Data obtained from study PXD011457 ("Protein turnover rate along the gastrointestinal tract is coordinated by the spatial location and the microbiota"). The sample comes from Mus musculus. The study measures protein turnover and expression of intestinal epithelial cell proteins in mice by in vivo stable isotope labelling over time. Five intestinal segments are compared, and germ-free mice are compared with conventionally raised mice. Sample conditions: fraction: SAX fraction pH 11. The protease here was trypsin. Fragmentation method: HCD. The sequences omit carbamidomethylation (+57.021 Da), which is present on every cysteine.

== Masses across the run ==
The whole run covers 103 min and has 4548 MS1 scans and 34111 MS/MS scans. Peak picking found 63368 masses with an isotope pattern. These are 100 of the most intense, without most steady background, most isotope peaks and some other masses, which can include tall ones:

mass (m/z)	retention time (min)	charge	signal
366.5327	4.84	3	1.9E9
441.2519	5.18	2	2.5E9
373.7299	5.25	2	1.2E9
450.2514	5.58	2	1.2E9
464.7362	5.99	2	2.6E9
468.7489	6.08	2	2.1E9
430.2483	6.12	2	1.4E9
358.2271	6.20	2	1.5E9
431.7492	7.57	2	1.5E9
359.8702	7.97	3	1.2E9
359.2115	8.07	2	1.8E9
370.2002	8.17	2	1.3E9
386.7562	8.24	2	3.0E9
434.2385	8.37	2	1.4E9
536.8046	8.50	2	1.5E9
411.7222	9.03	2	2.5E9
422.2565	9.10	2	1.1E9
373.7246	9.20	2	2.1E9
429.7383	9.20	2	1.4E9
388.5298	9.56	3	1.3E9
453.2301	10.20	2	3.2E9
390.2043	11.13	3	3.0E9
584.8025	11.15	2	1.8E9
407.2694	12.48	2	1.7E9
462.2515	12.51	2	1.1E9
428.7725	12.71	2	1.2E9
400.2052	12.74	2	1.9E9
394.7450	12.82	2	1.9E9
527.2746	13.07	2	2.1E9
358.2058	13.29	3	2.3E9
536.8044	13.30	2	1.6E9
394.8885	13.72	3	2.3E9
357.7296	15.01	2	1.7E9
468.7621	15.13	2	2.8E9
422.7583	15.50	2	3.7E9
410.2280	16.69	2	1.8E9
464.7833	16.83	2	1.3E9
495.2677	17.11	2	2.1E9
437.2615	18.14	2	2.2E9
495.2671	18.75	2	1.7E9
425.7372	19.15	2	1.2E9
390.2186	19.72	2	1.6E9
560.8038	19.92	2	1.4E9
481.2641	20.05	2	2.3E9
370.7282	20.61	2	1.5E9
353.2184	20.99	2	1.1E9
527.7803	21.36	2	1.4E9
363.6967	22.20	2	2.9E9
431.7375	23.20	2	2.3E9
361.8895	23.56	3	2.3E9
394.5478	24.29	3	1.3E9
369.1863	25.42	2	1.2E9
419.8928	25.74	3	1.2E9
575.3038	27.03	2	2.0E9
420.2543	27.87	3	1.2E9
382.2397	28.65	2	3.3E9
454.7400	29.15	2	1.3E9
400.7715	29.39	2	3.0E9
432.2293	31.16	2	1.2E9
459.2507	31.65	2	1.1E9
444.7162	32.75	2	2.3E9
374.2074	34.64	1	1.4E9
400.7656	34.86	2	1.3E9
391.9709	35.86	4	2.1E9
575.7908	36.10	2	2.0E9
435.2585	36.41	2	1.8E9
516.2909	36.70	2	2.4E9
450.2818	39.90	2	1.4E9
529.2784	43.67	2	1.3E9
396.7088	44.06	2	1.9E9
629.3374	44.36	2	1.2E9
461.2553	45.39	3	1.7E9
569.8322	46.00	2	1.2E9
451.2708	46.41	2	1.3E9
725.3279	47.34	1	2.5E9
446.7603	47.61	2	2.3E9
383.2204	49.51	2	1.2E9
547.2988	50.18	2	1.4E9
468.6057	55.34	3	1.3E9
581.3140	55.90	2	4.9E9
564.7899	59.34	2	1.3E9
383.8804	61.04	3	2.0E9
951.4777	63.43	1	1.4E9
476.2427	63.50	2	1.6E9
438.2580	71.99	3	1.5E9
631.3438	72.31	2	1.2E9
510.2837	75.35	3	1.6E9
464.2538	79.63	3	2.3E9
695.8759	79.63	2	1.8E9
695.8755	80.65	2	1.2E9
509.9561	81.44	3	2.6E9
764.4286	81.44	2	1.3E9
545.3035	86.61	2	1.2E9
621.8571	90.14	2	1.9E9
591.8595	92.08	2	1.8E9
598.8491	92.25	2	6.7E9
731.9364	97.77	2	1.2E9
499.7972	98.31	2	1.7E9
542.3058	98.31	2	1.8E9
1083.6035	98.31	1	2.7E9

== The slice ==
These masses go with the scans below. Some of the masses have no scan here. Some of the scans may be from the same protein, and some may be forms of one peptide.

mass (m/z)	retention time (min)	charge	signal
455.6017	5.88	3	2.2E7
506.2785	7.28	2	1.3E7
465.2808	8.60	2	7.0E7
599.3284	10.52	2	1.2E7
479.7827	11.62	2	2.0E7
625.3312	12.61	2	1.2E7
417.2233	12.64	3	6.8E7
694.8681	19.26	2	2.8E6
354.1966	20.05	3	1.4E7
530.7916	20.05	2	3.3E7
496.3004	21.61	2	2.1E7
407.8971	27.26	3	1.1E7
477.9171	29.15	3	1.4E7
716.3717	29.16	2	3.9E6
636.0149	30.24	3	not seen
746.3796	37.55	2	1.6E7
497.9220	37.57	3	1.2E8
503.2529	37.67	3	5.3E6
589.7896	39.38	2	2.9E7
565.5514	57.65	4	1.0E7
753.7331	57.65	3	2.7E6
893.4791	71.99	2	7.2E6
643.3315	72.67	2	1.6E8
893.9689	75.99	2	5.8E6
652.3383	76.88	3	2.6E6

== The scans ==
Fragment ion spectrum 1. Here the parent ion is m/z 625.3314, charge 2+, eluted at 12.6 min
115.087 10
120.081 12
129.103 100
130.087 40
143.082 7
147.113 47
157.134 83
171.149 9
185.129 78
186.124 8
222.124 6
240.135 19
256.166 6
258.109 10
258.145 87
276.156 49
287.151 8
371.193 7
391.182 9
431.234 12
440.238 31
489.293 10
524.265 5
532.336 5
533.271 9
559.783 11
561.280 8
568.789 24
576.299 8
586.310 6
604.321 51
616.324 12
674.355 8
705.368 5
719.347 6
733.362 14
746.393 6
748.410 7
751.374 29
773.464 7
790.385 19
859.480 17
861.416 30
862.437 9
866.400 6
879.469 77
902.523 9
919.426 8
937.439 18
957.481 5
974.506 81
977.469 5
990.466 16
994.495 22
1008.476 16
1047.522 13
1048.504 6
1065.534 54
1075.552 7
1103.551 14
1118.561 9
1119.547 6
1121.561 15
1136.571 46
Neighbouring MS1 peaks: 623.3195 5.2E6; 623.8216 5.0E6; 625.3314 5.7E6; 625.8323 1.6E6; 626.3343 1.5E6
Peak labels: y1 +K = 147.113; y2 +E = 276.156; y3 +D = 391.182; y5 +GK = 576.299; y7 +FR = 879.469; y7(2+) = 440.238; y8 +D = 994.495; y9 +A = 1065.534; y9(2+) = 533.271; y10 +A = 1136.571; y10(2+) = 568.789; b2 +IA = 185.129; b3 +A = 256.166; b4 +D = 371.193; b8 = 859.480; b9 +D = 974.506; b10 +E = 1103.551; y1-18 = 129.103; y1-17 = 130.087; y2-18 = 258.145; y7-17 = 862.437; y7-18(2+) = 431.234; y8-17 = 977.469; y9-18 = 1047.522; y9-17 = 1048.504; y9-18(2+) = 524.265; y10-18 = 1118.561; y10-17 = 1119.547; y10-18(2+) = 559.783; b9-17 = 957.481; a2 = 157.134; a10 = 1075.552; prec-18(2+) = 616.324; int AA-28 = 115.087; int AA = 143.082; int GK = 186.124; int AAD = 258.109; int FRGK = 489.293; immonium F = 120.081
Ranked matches:
- IAADFRGKDEK - confident
From: Heat shock protein 105 kDa (Hsph1, Q61699)

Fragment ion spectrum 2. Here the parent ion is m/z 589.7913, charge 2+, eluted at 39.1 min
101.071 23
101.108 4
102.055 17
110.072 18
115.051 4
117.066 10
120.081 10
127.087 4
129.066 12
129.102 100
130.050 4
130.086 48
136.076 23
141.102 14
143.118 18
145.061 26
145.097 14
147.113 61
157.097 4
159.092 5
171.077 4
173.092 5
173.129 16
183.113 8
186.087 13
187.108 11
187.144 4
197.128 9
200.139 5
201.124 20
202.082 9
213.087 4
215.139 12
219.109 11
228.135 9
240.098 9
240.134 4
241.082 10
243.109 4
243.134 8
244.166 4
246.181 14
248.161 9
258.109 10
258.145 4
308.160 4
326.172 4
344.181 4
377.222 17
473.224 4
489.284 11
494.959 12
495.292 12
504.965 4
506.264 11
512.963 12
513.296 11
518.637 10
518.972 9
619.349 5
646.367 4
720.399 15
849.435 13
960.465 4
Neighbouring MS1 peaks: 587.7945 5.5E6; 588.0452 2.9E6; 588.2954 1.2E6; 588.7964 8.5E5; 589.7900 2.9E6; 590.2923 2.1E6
Peak labels: y1 +K = 147.113; y2 +V = 246.181; y3 +M = 377.222; y4 +E = 506.264; y5 +I = 619.349; y6 +T = 720.399; y7 +E = 849.435; b2 +SG = 145.061; b3 +G = 202.082; y1-18 = 129.102; y1-17 = 130.086; y8-17 = 960.465; a2 = 117.066; int GGQ = 243.109; int ETI-18 = 326.172; int ETI = 344.181; int ETIE = 473.224; immonium Q = 101.071; immonium K = 101.108; immonium E = 102.055
Ranked matches:
- SGGQETIEMVK - confident
From: Desmocollin-2 (Dsc2, P55292)

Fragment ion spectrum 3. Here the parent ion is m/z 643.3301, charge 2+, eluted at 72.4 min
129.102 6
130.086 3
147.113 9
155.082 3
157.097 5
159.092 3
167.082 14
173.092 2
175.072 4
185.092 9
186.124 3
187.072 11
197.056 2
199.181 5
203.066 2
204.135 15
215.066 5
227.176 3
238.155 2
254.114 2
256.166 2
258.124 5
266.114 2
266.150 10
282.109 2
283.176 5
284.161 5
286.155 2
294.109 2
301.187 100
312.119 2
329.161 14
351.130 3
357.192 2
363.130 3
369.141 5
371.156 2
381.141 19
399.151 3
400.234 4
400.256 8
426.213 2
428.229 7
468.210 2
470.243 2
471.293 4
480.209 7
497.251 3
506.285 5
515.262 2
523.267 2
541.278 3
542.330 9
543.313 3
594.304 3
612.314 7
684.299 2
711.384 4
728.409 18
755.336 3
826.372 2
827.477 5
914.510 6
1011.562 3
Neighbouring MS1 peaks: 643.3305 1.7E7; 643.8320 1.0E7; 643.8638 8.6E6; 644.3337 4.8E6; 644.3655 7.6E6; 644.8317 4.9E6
Peak labels: y1 +K = 147.113; y2 +G = 204.135; b2 +ER = 286.155; b5 +GTA = 515.262; y1-18 = 129.102; y1-17 = 130.086; y2-18 = 186.124; b4-18 = 426.213; b5-18 = 497.251
Ranked matches:
- ERGTAYFKEGK - likely
From: Peptidyl-prolyl cis-trans isomerase FKBP4 (Fkbp4, P30416), if the peptide is right

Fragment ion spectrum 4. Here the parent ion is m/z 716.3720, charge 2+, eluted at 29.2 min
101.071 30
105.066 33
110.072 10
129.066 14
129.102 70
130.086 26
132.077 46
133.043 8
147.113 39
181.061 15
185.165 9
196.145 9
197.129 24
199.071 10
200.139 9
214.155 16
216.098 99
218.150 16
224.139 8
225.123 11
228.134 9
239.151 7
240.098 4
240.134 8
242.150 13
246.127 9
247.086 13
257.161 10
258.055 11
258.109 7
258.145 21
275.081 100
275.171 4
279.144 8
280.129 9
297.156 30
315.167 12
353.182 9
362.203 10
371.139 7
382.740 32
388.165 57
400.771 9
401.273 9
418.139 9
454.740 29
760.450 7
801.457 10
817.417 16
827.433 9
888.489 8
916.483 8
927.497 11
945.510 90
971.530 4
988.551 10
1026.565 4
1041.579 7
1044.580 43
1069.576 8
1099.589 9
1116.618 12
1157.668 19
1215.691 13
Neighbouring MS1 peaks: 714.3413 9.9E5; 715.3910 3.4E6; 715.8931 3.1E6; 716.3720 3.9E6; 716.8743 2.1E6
Peak labels: y1 +K = 147.113; y2 +A = 218.150; y7 = 801.457; y8 +S = 888.489; y9 +G = 945.510; y10 +V = 1044.580; y11 +L = 1157.668; b2 +NC = 275.081; b3 +L = 388.165; y1-18 = 129.102; y1-17 = 130.086; y2-18 = 200.139; y9-18 = 927.497; y10-18 = 1026.565; b2-17 = 258.055; b3-17 = 371.139; a2 = 247.086; immonium Q = 101.071; immonium C(cam) = 133.043
Ranked matches:
- NCLVGSGQRIEAK - confident
From: Translation initiation factor eIF2B subunit gamma (Eif2b3, B1AUN2)

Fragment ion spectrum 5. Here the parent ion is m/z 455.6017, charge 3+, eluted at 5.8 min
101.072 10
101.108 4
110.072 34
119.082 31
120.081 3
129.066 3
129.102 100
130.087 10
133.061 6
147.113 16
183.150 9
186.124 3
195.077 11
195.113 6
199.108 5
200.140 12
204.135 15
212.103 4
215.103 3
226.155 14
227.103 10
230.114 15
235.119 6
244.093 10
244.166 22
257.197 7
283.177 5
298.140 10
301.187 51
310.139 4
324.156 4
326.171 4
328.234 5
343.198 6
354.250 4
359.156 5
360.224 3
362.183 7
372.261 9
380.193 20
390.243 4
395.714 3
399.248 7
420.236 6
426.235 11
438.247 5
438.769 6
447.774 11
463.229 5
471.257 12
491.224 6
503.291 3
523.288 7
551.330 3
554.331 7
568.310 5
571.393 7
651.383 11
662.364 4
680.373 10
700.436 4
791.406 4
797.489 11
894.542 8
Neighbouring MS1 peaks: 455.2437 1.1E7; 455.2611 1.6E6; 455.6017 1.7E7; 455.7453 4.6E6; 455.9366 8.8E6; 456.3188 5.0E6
Peak labels: y1 +K = 147.113; y2 +P = 244.166; y3 +K = 372.261; y5 +AK = 571.393; y6 +E = 700.436; y7 +P = 797.489; y7(2+) = 399.248; y8 +P = 894.542; y8(2+) = 447.774; b3 +KVD = 343.198; b4 +Q = 471.257; b5 +P = 568.310; y1-18 = 129.102; y1-17 = 130.087; y2-18 = 226.155; y3-18 = 354.250; y7-18(2+) = 390.243; y8-18(2+) = 438.769; y9-17(2+) = 503.291; b3-17 = 326.171; a1 = 101.108; int PEA = 298.140; int PPE = 324.156; int AKK = 328.234; int PEAK = 426.235; int PPEAK = 523.288; int PEAKK = 554.331; int PPEAKK = 651.383; immonium Q = 101.072
Ranked matches:
- KVDQPPEAKKPK - confident
From: Heat shock protein 105 kDa (Hsph1, Q61699)

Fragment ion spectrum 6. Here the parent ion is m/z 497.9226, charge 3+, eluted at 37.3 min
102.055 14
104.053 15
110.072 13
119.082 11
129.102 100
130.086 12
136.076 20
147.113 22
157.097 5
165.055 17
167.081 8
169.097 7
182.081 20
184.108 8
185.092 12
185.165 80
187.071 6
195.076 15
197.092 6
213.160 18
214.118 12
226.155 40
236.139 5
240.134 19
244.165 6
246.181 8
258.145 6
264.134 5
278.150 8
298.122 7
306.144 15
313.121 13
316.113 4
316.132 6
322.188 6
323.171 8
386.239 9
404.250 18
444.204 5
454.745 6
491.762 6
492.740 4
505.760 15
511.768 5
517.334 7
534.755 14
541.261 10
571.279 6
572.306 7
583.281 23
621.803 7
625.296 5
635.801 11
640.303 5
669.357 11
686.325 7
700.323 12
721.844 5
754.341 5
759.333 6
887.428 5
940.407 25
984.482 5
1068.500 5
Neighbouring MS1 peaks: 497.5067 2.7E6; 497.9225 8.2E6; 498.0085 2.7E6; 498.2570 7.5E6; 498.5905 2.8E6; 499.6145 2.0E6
Peak labels: y1 +Y = 182.081; y2 +M = 313.121; y5 +KPS = 625.296; y6 +E = 754.341; y8 +GE = 940.407; y9 +K = 1068.500; y9(2+) = 534.755; y10(2+) +P = 583.281; y11(2+) +N = 640.303; b2 +IV = 213.160; a2 = 185.165; int PSM-18 = 298.122; int GEE = 316.113; int PSM = 316.132; int PKGEE = 541.261; int PKGEEK = 669.357; immonium E = 102.055; immonium M = 104.053; immonium Y = 136.076
Ranked matches:
- IVNPKGEEKPSMY - confident
From: Proteasome activator complex subunit 2 (Psme2, P97372)

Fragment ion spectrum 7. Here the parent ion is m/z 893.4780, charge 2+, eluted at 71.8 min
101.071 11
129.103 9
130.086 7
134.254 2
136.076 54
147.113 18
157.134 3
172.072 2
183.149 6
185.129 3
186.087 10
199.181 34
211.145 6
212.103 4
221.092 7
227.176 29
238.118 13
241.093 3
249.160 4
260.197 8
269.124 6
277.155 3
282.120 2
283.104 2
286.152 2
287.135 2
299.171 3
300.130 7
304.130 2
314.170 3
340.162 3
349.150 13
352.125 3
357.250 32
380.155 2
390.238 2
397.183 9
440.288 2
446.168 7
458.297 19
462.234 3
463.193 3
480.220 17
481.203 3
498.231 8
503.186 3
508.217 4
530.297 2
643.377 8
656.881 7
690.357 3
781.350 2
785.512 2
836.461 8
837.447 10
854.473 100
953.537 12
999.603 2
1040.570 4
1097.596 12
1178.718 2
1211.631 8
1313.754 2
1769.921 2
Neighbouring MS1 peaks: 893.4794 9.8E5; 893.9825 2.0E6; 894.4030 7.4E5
Peak labels: y1 +K = 147.113; y2 +L = 260.197; y3 +P = 357.250; y4 +T = 458.297; y6 +GQ = 643.377; y8 +PN = 854.473; y9 +V = 953.537; y10 +S = 1040.570; y11 +G = 1097.596; y12 +N = 1211.631; b2 +LL = 227.176; b3 +Y = 390.238; y1-18 = 129.103; y1-17 = 130.086; y4-18 = 440.288; y8-18 = 836.461; y8-17 = 837.447; a2 = 199.181; int NG = 172.072; int PL-28 = 183.149; int GQ = 186.087; int PL = 211.145; int PN = 212.103; int YG = 221.092; int LY-28 = 249.160; int PNG = 269.124; int LY = 277.155; int GQT = 287.135; int GQN = 300.130; int YGQ = 349.150; int PNGQ = 397.183; int LYGQ = 462.234; int YGQN = 463.193; int PNGQT = 498.231; immonium Q = 101.071; immonium Y = 136.076
Ranked matches:
- LLYGQNGSVPNGQTPLK - confident
From: Dyslexia-associated protein KIAA0319-like protein (Kiaa0319l, Q8K135)

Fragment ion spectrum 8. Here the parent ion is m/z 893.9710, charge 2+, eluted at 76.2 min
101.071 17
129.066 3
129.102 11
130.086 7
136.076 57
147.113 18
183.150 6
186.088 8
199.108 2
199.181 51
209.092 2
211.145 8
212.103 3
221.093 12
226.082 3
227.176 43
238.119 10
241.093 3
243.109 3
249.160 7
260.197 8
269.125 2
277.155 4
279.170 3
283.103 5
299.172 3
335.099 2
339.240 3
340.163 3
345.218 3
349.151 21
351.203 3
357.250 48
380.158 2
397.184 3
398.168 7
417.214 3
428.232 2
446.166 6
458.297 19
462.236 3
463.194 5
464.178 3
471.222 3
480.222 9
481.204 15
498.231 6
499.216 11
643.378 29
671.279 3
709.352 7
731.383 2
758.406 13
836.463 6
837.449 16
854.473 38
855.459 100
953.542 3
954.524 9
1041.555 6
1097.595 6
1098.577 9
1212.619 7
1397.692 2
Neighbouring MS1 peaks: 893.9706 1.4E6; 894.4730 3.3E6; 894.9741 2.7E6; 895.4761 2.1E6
Compared with scan 7, this peptide measures about 0.99 Da heavier. The peaks in common include that scan's b2, y1, y2, y3, y4 and y6. Moved by the same mass: that scan's y8 to 855.459, y9 to 954.524, y10 to 1041.555, y11 to 1098.577, y12 to 1212.619.
Peak labels: y1 +K = 147.113; y2 +L = 260.197; y3 +P = 357.250; y4 +T = 458.297; y6 +GQ = 643.378; y7 +N[Deamidated] = 758.406; y8 +P = 855.459; y8(2+) = 428.232; y9 +V = 954.524; y10 +S = 1041.555; y11 +G = 1098.577; y12 +N = 1212.619; y14 +GQ = 1397.692; b2 +LL = 227.176; y1-18 = 129.102; y1-17 = 130.086; y3-18 = 339.240; y8-18 = 837.449; a2 = 199.181; int PL-28 = 183.150; int GQ = 186.088; int TP = 199.108; int PL = 211.145; int YG = 221.093; int QN = 243.109; int LY-28 = 249.160; int LY = 277.155; int YGQ = 349.151; int PN[Deamidated]GQ = 398.168; int LYGQ = 462.236; int YGQN = 463.194; int PN[Deamidated]GQT = 499.216; immonium Q = 101.071; immonium Y = 136.076
Ranked matches:
- LLYGQNGSVPN[Deamidated]GQTPLK - confident
From: Dyslexia-associated protein KIAA0319-like protein (Kiaa0319l, Q8K135)

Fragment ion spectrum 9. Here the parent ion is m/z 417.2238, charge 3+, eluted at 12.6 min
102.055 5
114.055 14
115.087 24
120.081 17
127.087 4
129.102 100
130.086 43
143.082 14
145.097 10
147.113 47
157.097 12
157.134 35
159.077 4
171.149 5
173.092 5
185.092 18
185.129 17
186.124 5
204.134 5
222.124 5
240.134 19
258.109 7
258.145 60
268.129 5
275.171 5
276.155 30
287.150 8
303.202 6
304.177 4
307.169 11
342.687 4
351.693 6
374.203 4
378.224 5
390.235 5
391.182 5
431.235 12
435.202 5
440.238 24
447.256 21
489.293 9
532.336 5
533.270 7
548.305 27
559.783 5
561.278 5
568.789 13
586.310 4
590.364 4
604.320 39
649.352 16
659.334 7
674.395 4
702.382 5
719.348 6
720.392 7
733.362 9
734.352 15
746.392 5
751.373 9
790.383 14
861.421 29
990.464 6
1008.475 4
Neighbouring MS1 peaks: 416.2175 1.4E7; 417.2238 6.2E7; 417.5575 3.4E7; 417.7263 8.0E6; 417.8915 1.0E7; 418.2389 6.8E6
Same neutral mass as scan 1, in a different charge state and at about the same time. The peaks in common include that scan's b2, y1, y2, y3, y7(2+), y9(2+) and y10(2+).
Peak labels: y1 +K = 147.113; y2 +E = 276.155; y3 +D = 391.182; y7(2+) = 440.238; y9(2+) +AD = 533.270; y10(2+) +A = 568.789; b2 +IA = 185.129; y1-18 = 129.102; y1-17 = 130.086; y2-18 = 258.145; y7-18(2+) = 431.235; y10-18(2+) = 559.783; a2 = 157.134; int AAD = 258.109; int FRGK = 489.293; immonium E = 102.055; immonium F = 120.081
Ranked matches:
- IAADFRGKDEK - confident
From: Heat shock protein 105 kDa (Hsph1, Q61699)

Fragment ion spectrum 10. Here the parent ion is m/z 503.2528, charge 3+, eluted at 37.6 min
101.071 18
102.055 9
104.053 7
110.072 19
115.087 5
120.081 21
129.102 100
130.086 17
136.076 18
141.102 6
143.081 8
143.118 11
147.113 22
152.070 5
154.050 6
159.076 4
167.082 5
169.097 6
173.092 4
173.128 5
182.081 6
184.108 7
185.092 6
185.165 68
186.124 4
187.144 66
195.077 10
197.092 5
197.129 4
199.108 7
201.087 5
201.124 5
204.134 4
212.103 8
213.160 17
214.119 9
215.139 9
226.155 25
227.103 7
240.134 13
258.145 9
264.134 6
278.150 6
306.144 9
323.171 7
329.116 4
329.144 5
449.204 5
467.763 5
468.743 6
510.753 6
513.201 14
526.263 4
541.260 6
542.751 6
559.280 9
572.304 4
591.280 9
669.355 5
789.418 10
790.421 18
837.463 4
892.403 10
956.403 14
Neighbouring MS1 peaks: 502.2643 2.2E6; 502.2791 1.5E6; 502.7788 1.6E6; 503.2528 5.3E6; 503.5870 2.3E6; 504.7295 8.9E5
Against scan 6, this peptide measures about 15.99 Da heavier. The peaks in common include scan 6's b2 and y1. Moved by the same mass, divided by the ion's charge: that scan's y2 to 329.116, y8 to 956.403, y9(2+) to 542.751, y10(2+) to 591.280.
Peak labels: y1 +Y = 182.081; y2 +M[Oxidation] = 329.116; y4 +PS = 513.201; y8 = 956.403; y9(2+) +K = 542.751; y10(2+) +P = 591.280; b2 +IV = 213.160; y4-64 = 449.204; y8-64 = 892.403; y9-64(2+) = 510.753; y10-64(2+) = 559.280; a2 = 185.165; int PKGEE = 541.260; int PKGEEK = 669.355; immonium E = 102.055; immonium M = 104.053; immonium Y = 136.076
Ranked matches:
- IVNPKGEEKPSM[Oxidation]Y - confident
From: Proteasome activator complex subunit 2 (Psme2, P97372)

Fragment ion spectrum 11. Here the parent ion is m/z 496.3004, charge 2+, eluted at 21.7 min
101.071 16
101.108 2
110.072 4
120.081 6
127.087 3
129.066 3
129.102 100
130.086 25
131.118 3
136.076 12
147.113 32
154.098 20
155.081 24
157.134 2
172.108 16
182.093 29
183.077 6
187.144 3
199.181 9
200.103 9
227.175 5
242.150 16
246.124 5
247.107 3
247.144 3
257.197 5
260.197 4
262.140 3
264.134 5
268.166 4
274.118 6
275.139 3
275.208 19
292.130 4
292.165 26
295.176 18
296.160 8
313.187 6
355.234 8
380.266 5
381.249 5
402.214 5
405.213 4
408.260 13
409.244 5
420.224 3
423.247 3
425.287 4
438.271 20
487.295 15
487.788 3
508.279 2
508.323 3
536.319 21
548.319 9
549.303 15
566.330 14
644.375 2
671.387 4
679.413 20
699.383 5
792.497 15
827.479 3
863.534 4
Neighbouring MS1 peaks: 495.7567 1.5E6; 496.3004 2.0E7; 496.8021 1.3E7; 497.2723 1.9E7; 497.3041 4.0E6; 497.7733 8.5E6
Peak labels: y1 +K = 147.113; y2 +K = 275.208; y3 +Y = 438.271; y4 +Q = 566.330; y5 +L = 679.413; y6 +L = 792.497; y7 +A = 863.534; b2 +QA = 200.103; b3 +L = 313.187; b7(2+) = 423.247; y1-18 = 129.102; y1-17 = 130.086; y2-18 = 257.197; y4-18 = 548.319; y4-17 = 549.303; b2-18 = 182.093; b2-17 = 183.077; b3-18 = 295.176; b3-17 = 296.160; b4-18 = 408.260; b4-17 = 409.244; b5-18 = 536.319; b6-18 = 699.383; b7-18 = 827.479; a1 = 101.071; a2 = 172.108; prec-18(2+) = 487.295; prec-17(2+) = 487.788; int LL-28 = 199.181; int LL = 227.175; int LQ = 242.150; int QY-28 = 264.134; int QY = 292.130; int YK = 292.165; int LLQ = 355.234; int LQY = 405.213; int QYK = 420.224; immonium K = 101.108; immonium Y = 136.076
Ranked matches:
- QALLQYKK - confident
From: Peptidyl-prolyl cis-trans isomerase FKBP4 (Fkbp4, P30416)

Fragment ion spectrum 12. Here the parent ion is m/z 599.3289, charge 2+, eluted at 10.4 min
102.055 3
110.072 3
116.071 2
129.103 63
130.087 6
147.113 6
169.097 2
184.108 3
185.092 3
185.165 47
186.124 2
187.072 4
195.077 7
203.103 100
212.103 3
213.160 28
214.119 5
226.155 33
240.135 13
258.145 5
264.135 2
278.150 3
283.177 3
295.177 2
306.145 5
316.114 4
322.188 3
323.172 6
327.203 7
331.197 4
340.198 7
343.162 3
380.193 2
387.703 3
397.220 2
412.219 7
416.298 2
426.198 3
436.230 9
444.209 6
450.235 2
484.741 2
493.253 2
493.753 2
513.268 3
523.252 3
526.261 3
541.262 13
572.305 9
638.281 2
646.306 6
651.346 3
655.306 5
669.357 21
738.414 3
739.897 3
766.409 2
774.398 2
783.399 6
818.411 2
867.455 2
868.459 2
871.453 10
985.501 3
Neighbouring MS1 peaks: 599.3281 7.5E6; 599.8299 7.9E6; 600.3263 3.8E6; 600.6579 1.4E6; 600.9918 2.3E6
Relative to scan 6, the neutral mass is about 294.10 Da lighter. The peaks in common include scan 6's b2. Moved by the same mass, divided by the ion's charge: scan 6's y5 to 331.197 (y3 here), y8 to 646.306 (y6 here), y9 to 774.398 (y7 here), y9(2+) to 387.703 (y7(2+) here), y10(2+) to 436.230 (y8(2+) here).
Peak labels: y2 +PS = 203.103; y3 +K = 331.197; y6 +GEE = 646.306; y7 +K = 774.398; y7(2+) = 387.703; y8 +P = 871.453; y8(2+) = 436.230; y9 +N = 985.501; y9(2+) = 493.253; b2 +IV = 213.160; b3 +N = 327.203; b7 = 738.414; b8 +E = 867.455; y2-18 = 185.092; y9-17(2+) = 484.741; a2 = 185.165; int NP-28 = 184.108; int KG = 186.124; int GE = 187.072; int NP = 212.103; int VN = 214.119; int PK = 226.155; int EK-18 = 240.135; int EK = 258.145; int PKG = 283.177; int GEE = 316.114; int NPK = 340.198; int NPKG = 397.220; int PKGE = 412.219; int KGEE = 444.209; int PKGEE = 541.262; int PKGEEK = 669.357; immonium E = 102.055; y9(2+)+i = 493.753
Ranked matches:
- IVNPKGEEKPS - confident
From: Proteasome activator complex subunit 2 (Psme2, P97372)

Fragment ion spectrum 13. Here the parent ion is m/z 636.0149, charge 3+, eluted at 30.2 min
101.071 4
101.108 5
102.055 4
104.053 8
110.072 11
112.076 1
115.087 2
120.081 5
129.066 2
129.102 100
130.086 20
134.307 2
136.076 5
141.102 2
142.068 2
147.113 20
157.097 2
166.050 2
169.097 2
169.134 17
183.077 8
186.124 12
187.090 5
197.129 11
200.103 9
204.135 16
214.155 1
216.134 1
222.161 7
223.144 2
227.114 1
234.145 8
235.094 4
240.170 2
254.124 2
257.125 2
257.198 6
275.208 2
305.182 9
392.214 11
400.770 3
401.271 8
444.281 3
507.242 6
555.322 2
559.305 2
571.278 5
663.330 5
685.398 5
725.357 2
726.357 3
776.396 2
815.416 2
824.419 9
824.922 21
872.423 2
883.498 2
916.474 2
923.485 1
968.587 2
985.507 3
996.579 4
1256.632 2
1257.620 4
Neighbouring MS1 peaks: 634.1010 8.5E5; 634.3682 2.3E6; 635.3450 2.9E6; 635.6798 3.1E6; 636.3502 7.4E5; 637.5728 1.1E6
Peak labels: y1 +K = 147.113; y2 +G = 204.135; y3 +T = 305.182; y4 +S = 392.214; y5 +D = 507.242; y5(2+) = 254.124; y7 +GV = 663.330; y9 +FI = 923.485; y13(2+) = 726.357; y15(2+) +PV = 824.419; b2 +KK = 257.198; b2(2+) = 129.102; y1-17 = 130.086; y2-18 = 186.124; y15-18(2+) = 815.416; b2-17 = 240.170; a1 = 101.108; int GV = 157.097; int PV-28 = 169.134; int PV = 197.129; int PVEQRD = 725.357; immonium Q = 101.071; immonium E = 102.055; immonium F = 120.081; y15(2+)+i = 824.922
Ranked matches:
- KKPVEQRDFIGVDSTGK isolated at M+2 - confident
From: Translation initiation factor eIF2B subunit gamma (Eif2b3, B1AUN2)

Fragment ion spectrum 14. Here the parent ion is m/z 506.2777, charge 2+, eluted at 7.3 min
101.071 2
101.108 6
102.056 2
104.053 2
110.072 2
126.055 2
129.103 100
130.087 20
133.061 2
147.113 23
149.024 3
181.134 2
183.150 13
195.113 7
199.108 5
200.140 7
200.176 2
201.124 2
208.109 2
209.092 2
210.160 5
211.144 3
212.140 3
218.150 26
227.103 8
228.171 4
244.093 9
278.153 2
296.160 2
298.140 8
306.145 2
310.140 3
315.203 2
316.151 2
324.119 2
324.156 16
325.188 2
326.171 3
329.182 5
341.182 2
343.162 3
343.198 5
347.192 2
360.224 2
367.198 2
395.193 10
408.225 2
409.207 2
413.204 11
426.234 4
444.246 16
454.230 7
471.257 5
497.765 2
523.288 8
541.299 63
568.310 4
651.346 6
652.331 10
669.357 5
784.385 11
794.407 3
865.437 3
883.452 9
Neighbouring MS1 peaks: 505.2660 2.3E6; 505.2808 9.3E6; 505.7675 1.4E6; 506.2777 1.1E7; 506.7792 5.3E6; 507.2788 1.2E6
Compared with scan 5, this peptide measures about 353.24 Da lighter. The peaks in common include that scan's b3, b4, b5 and y1. Shifted by that mass: scan 5's y5 to 218.150 (y2 here), y6 to 347.192 (y3 here), y7 to 444.246 (y4 here), y8 to 541.299 (y5 here).
Peak labels: y1 +K = 147.113; y2 +A = 218.150; y3 +E = 347.192; y4 +P = 444.246; y5 +P = 541.299; y6 +Q = 669.357; y7 +D = 784.385; y8 +V = 883.452; b2 +KV = 228.171; b3 +D = 343.198; b4 +Q = 471.257; b5 +P = 568.310; b7 +PE = 794.407; b8 +A = 865.437; y1-18 = 129.103; y1-17 = 130.087; y2-18 = 200.140; y2-17 = 201.124; y3-18 = 329.182; y4-18 = 426.234; y5-18 = 523.288; y6-18 = 651.346; y6-17 = 652.331; b2-18 = 210.160; b2-17 = 211.144; b3-18 = 325.188; b3-17 = 326.171; b4-17 = 454.230; a1 = 101.108; a2 = 200.176; a3 = 315.203; prec-17(2+) = 497.765; int PP = 195.113; int PE-28 = 199.108; int PE-18 = 209.092; int PE = 227.103; int DQ = 244.093; int PEA = 298.140; int PPE-18 = 306.145; int PPE = 324.156; int VDQ = 343.162; int PPEA = 395.193; immonium Q = 101.071; immonium E = 102.056
Ranked matches:
- KVDQPPEAK - confident
From: Heat shock protein 105 kDa (Hsph1, Q61699)

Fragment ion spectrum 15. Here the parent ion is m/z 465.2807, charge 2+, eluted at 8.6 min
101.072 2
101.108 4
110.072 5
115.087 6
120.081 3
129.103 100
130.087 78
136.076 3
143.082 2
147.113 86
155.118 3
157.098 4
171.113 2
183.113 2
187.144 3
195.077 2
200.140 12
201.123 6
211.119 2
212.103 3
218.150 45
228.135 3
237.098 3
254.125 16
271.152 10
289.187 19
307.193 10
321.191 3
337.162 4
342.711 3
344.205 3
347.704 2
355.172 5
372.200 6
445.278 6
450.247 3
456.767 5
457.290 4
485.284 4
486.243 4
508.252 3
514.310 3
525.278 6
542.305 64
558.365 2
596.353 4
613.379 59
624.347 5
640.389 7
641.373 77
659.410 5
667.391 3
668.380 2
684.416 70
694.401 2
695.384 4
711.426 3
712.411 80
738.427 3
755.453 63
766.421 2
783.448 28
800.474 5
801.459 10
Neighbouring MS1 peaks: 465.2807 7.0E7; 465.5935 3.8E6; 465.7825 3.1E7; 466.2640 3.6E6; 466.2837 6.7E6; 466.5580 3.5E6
Peak labels: y1 +K = 147.113; y2 +A = 218.150; y3 +A = 289.187; y5 +GV = 445.278; y6 +I = 558.365; y7 +T = 659.410; b2 +NR = 271.152; b3 +T = 372.200; b4 +I = 485.284; b5 +G = 542.305; b6 +V = 641.373; b6(2+) = 321.191; b7 +A = 712.411; b8 +A = 783.448; y1-18 = 129.103; y1-17 = 130.087; y2-18 = 200.140; y2-17 = 201.123; b2-17 = 254.125; b3-17 = 355.172; b5-17 = 525.278; b6-17 = 624.347; b7-18 = 694.401; b7-17 = 695.384; b7-18(2+) = 347.704; b8-17 = 766.421; a3 = 344.205; a4 = 457.290; a5 = 514.310; a6 = 613.379; a7 = 684.416; a8 = 755.453; prec-17(2+) = 456.767; int AA-28 = 115.087; int AA = 143.082; int GV = 157.098; int IG = 171.113; int GVA = 228.135; immonium K = 101.108
Ranked matches:
- NRTIGVAAK - confident
From: Heat shock protein 105 kDa (Hsph1, Q61699)

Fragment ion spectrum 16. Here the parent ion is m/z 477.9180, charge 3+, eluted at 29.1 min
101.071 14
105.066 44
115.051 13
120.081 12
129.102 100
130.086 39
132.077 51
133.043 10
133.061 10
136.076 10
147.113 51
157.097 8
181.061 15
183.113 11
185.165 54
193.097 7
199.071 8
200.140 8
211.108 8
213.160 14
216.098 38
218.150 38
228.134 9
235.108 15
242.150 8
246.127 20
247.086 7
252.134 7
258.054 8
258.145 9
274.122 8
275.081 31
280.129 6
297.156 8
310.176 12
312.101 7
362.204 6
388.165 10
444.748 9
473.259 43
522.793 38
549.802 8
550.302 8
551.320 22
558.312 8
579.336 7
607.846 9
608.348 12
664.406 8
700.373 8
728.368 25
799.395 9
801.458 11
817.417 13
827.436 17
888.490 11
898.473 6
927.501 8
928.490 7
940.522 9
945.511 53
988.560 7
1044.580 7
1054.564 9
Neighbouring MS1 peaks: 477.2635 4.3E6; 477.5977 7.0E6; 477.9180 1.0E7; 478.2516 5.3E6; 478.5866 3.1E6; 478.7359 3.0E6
The same neutral mass as scan 4, in a different charge state and at about the same time. The peaks in common include scan 4's b2, b3, y1, y2, y7, y8, y9 and y10.
Peak labels: y1 +K = 147.113; y2 +A = 218.150; y7 = 801.458; y8 +S = 888.490; y8(2+) = 444.748; y9 +G = 945.511; y9(2+) = 473.259; y10 +V = 1044.580; y10(2+) = 522.793; y11(2+) +L = 579.336; b2 +NC = 275.081; b3 +L = 388.165; y1-18 = 129.102; y1-17 = 130.086; y2-18 = 200.140; y9-18 = 927.501; y9-17 = 928.490; b2-17 = 258.054; a2 = 247.086; immonium Q = 101.071; immonium C(cam) = 133.043
Ranked matches:
- NCLVGSGQRIEAK - confident
From: Translation initiation factor eIF2B subunit gamma (Eif2b3, B1AUN2)

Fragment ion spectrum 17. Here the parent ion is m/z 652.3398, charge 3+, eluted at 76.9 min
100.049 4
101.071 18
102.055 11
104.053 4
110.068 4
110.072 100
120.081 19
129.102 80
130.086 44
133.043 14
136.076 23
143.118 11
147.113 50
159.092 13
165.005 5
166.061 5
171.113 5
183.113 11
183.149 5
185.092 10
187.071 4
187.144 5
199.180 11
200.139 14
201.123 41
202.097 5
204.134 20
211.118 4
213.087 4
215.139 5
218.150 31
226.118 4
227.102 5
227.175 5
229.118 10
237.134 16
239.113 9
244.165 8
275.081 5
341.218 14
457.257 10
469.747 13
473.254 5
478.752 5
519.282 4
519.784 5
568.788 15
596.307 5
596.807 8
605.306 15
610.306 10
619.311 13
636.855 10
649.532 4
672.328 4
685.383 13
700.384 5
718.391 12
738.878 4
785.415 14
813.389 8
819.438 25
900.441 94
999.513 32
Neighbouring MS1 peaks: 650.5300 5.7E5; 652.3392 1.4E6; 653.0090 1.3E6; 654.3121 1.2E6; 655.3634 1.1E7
Peak labels: y1 +K = 147.113; y2 +A = 218.150; y6 = 605.306; y7 +L = 718.391; y8 +T = 819.438; y9(2+) +H = 478.752; b2 +DL = 229.118; b7 = 785.415; b8 +D = 900.441; b9 +V = 999.513; b10(2+) +H = 568.788; b11(2+) +T = 619.311; y1-18 = 129.102; y1-17 = 130.086; y2-18 = 200.139; y9-18(2+) = 469.747; y10-18(2+) = 519.282; b11-18(2+) = 610.306; a2 = 201.123; int LG-28 = 143.118; int LG = 171.113; int EG = 187.071; int LT-28 = 187.144; int HT-28 = 211.118; int LT = 215.139; int VH = 237.134; int HT = 239.113; int GCG = 275.081; immonium E = 102.055; immonium H = 110.072; immonium C(cam) = 133.043; y10-18(2+)+i = 519.784
Ranked matches:
- DLTLREGDVHTLGCGIAK - confident
From: Integrin alpha-V (Itgav, P43406)

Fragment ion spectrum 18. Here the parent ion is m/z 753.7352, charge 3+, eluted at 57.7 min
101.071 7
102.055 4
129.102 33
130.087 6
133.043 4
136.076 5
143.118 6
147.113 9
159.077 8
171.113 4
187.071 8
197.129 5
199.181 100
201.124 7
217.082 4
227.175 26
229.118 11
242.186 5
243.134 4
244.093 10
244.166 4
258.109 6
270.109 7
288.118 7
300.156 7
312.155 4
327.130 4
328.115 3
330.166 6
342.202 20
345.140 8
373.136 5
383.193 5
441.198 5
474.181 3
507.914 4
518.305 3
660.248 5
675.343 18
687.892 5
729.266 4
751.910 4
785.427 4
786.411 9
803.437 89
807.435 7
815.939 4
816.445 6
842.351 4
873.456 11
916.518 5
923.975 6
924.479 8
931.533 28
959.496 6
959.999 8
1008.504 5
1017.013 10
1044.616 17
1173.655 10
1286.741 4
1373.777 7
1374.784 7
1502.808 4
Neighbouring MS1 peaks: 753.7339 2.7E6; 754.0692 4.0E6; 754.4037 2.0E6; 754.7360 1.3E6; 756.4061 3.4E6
Peak labels: y1 +K = 147.113; y5 = 518.305; y8 +PTS = 803.437; y9 +K = 931.533; y10 +L = 1044.616; y11 +E = 1173.655; y12 +L = 1286.741; y13 +S = 1373.777; y14 +E = 1502.808; y14(2+) = 751.910; y15(2+) +Q = 815.939; y16(2+) +D = 873.456; y17(2+) +T = 923.975; y18(2+) +A = 959.496; y19(2+) +D = 1017.013; b2 +IL = 227.175; b3 +D = 342.202; y1-18 = 129.102; y1-17 = 130.087; y8-18 = 785.427; y8-17 = 786.411; y15-17(2+) = 807.435; y19-17(2+) = 1008.504; a2 = 199.181; int DA-28 = 159.077; int DA = 187.071; int SL = 201.124; int TD = 217.082; int LD = 229.118; int LK = 242.186; int LE = 243.134; int DQ = 244.093; int QE = 258.109; int DAT-18 = 270.109; int DAT = 288.118; int LDA = 300.156; int ESL-18 = 312.155; int TDQ-18 = 327.130; int ESL = 330.166; int TDQ = 345.140; int DQE = 373.136; int TDQE = 474.181; immonium Q = 101.071; immonium E = 102.055; y15(2+)+i = 816.445; y17(2+)+i = 924.479; y18(2+)+i = 959.999; y13+i = 1374.784
Ranked matches:
- ILDATDQESLELKPTSRAGSK - confident
From: Dyslexia-associated protein KIAA0319-like protein (Kiaa0319l, Q8K135)

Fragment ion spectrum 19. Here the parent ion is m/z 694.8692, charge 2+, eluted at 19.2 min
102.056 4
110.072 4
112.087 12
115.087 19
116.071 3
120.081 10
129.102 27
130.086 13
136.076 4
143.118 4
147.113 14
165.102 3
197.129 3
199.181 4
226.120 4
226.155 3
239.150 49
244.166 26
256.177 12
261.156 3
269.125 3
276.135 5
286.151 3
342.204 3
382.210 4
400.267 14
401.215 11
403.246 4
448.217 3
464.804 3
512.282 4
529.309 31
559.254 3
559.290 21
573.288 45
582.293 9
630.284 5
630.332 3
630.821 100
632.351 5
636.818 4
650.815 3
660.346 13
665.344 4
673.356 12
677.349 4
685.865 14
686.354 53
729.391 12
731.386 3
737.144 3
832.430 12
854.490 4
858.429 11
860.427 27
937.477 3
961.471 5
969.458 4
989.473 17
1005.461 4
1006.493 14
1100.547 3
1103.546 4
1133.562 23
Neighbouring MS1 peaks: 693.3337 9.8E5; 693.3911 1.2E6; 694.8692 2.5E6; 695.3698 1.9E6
Peak labels: y1 +K = 147.113; y2 +P = 244.166; y3 +R = 400.267; y4 +E = 529.309; y6 +AE = 729.391; y7 +E = 858.429; y9 +FQ = 1133.562; b2 +VR = 256.177; b3 +F = 403.246; b5 +QE = 660.346; b6 +A = 731.386; b7 +E = 860.427; b8 +E = 989.473; b9(2+) +R = 573.288; y1-18 = 129.102; y1-17 = 130.086; y2-18 = 226.155; y4-17 = 512.282; y8-17 = 969.458; y10-17(2+) = 636.818; b2-17 = 239.150; a5 = 632.351; a7 = 832.430; a8 = 961.471; prec-18(2+) = 685.865; prec-17(2+) = 686.354; int FQ = 276.135; int ER = 286.151; immonium E = 102.056; immonium R-17 = 112.087; immonium F = 120.081
Ranked matches:
- VRFQEAEERPK - confident
From: Heat shock protein 105 kDa (Hsph1, Q61699)

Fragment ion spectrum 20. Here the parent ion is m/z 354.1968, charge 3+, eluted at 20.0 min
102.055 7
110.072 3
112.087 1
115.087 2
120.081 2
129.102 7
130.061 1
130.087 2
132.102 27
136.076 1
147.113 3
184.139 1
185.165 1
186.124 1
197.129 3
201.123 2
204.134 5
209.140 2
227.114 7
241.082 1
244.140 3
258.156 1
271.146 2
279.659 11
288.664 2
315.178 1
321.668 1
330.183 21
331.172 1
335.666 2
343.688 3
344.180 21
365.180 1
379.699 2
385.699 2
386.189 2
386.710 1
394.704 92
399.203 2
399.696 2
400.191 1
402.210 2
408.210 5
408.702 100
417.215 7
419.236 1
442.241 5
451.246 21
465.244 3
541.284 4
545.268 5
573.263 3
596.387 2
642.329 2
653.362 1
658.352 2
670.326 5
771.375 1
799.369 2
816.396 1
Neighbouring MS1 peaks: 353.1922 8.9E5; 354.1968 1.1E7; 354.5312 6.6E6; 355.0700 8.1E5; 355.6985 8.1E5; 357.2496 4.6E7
Peak labels: y1 +L = 132.102; b2 +SR = 244.140; b3 +S = 331.172; b4 +A = 402.210; b5(2+) +R = 279.659; b6(2+) +E = 344.180; b7 +E = 816.396; b7(2+) = 408.702; b8(2+) +I = 465.244; b2-17 = 227.114; b5-17 = 541.284; b5-17(2+) = 271.146; b6-17 = 670.326; b6-17(2+) = 335.666; b7-17 = 799.369; b7-18(2+) = 399.696; b7-17(2+) = 400.191; int RSA = 315.178; immonium E = 102.055; immonium R-17 = 112.087
Ranked matches:
- SRSAREEIL - confident
From: Dyslexia-associated protein KIAA0319-like protein (Kiaa0319l, Q8K135)

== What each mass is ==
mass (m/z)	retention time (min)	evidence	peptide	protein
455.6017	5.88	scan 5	KVDQPPEAKKPK	Hsph1
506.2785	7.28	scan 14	KVDQPPEAK	Hsph1
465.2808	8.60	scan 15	NRTIGVAAK	Hsph1
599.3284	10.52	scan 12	IVNPKGEEKPS	Psme2
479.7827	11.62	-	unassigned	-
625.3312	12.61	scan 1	IAADFRGKDEK	Hsph1
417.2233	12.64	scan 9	IAADFRGKDEK	Hsph1
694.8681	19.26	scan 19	VRFQEAEERPK	Hsph1
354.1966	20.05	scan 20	SRSAREEIL	Kiaa0319l
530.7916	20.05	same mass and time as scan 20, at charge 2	SRSAREEIL	Kiaa0319l
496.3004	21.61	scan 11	QALLQYKK	Fkbp4
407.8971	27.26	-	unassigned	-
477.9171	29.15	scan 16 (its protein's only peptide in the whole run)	NCLVGSGQRIEAK	Eif2b3 (rests on one peptide)
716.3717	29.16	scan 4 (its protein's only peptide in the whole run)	NCLVGSGQRIEAK	Eif2b3 (rests on one peptide)
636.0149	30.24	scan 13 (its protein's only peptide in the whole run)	KKPVEQRDFIGVDSTGK isolated at M+2	Eif2b3 (rests on one peptide)
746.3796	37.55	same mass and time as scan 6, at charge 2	IVNPKGEEKPSMY	Psme2
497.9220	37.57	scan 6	IVNPKGEEKPSMY	Psme2
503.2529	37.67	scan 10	IVNPKGEEKPSM[Oxidation]Y	Psme2
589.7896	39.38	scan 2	SGGQETIEMVK	Dsc2
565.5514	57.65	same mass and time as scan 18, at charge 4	ILDATDQESLELKPTSRAGSK	Kiaa0319l
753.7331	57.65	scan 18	ILDATDQESLELKPTSRAGSK	Kiaa0319l
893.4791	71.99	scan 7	LLYGQNGSVPNGQTPLK	Kiaa0319l
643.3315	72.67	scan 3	ERGTAYFKEGK (uncertain)	Fkbp4, if the peptide is right
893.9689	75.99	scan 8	LLYGQNGSVPN[Deamidated]GQTPLK	Kiaa0319l
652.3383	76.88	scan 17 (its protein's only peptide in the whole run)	DLTLREGDVHTLGCGIAK	Itgav (rests on one peptide)

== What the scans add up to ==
- Scans 1, 5, 9, 14, 15 and 19: 5 peptides of Heat shock protein 105 kDa (Hsph1, Q61699). These scans cover residues 45-53, 578-589, 705-715 and 730-740 of its 858 residues.
- Scans 4, 13 and 16: 2 peptides of Translation initiation factor eIF2B subunit gamma (Eif2b3, B1AUN2). These scans cover residues 149-165 and 423-435 of its 452 residues.
- Scans 6, 10 and 12: 2 peptides of Proteasome activator complex subunit 2 (Psme2, P97372). These scans cover residues 227-239 of its 239 residues.
- Scans 7, 8, 18 and 20: 3 peptides of Dyslexia-associated protein KIAA0319-like protein (Kiaa0319l, Q8K135). These scans cover residues 969-989 and 1023-1048 of its 1048 residues.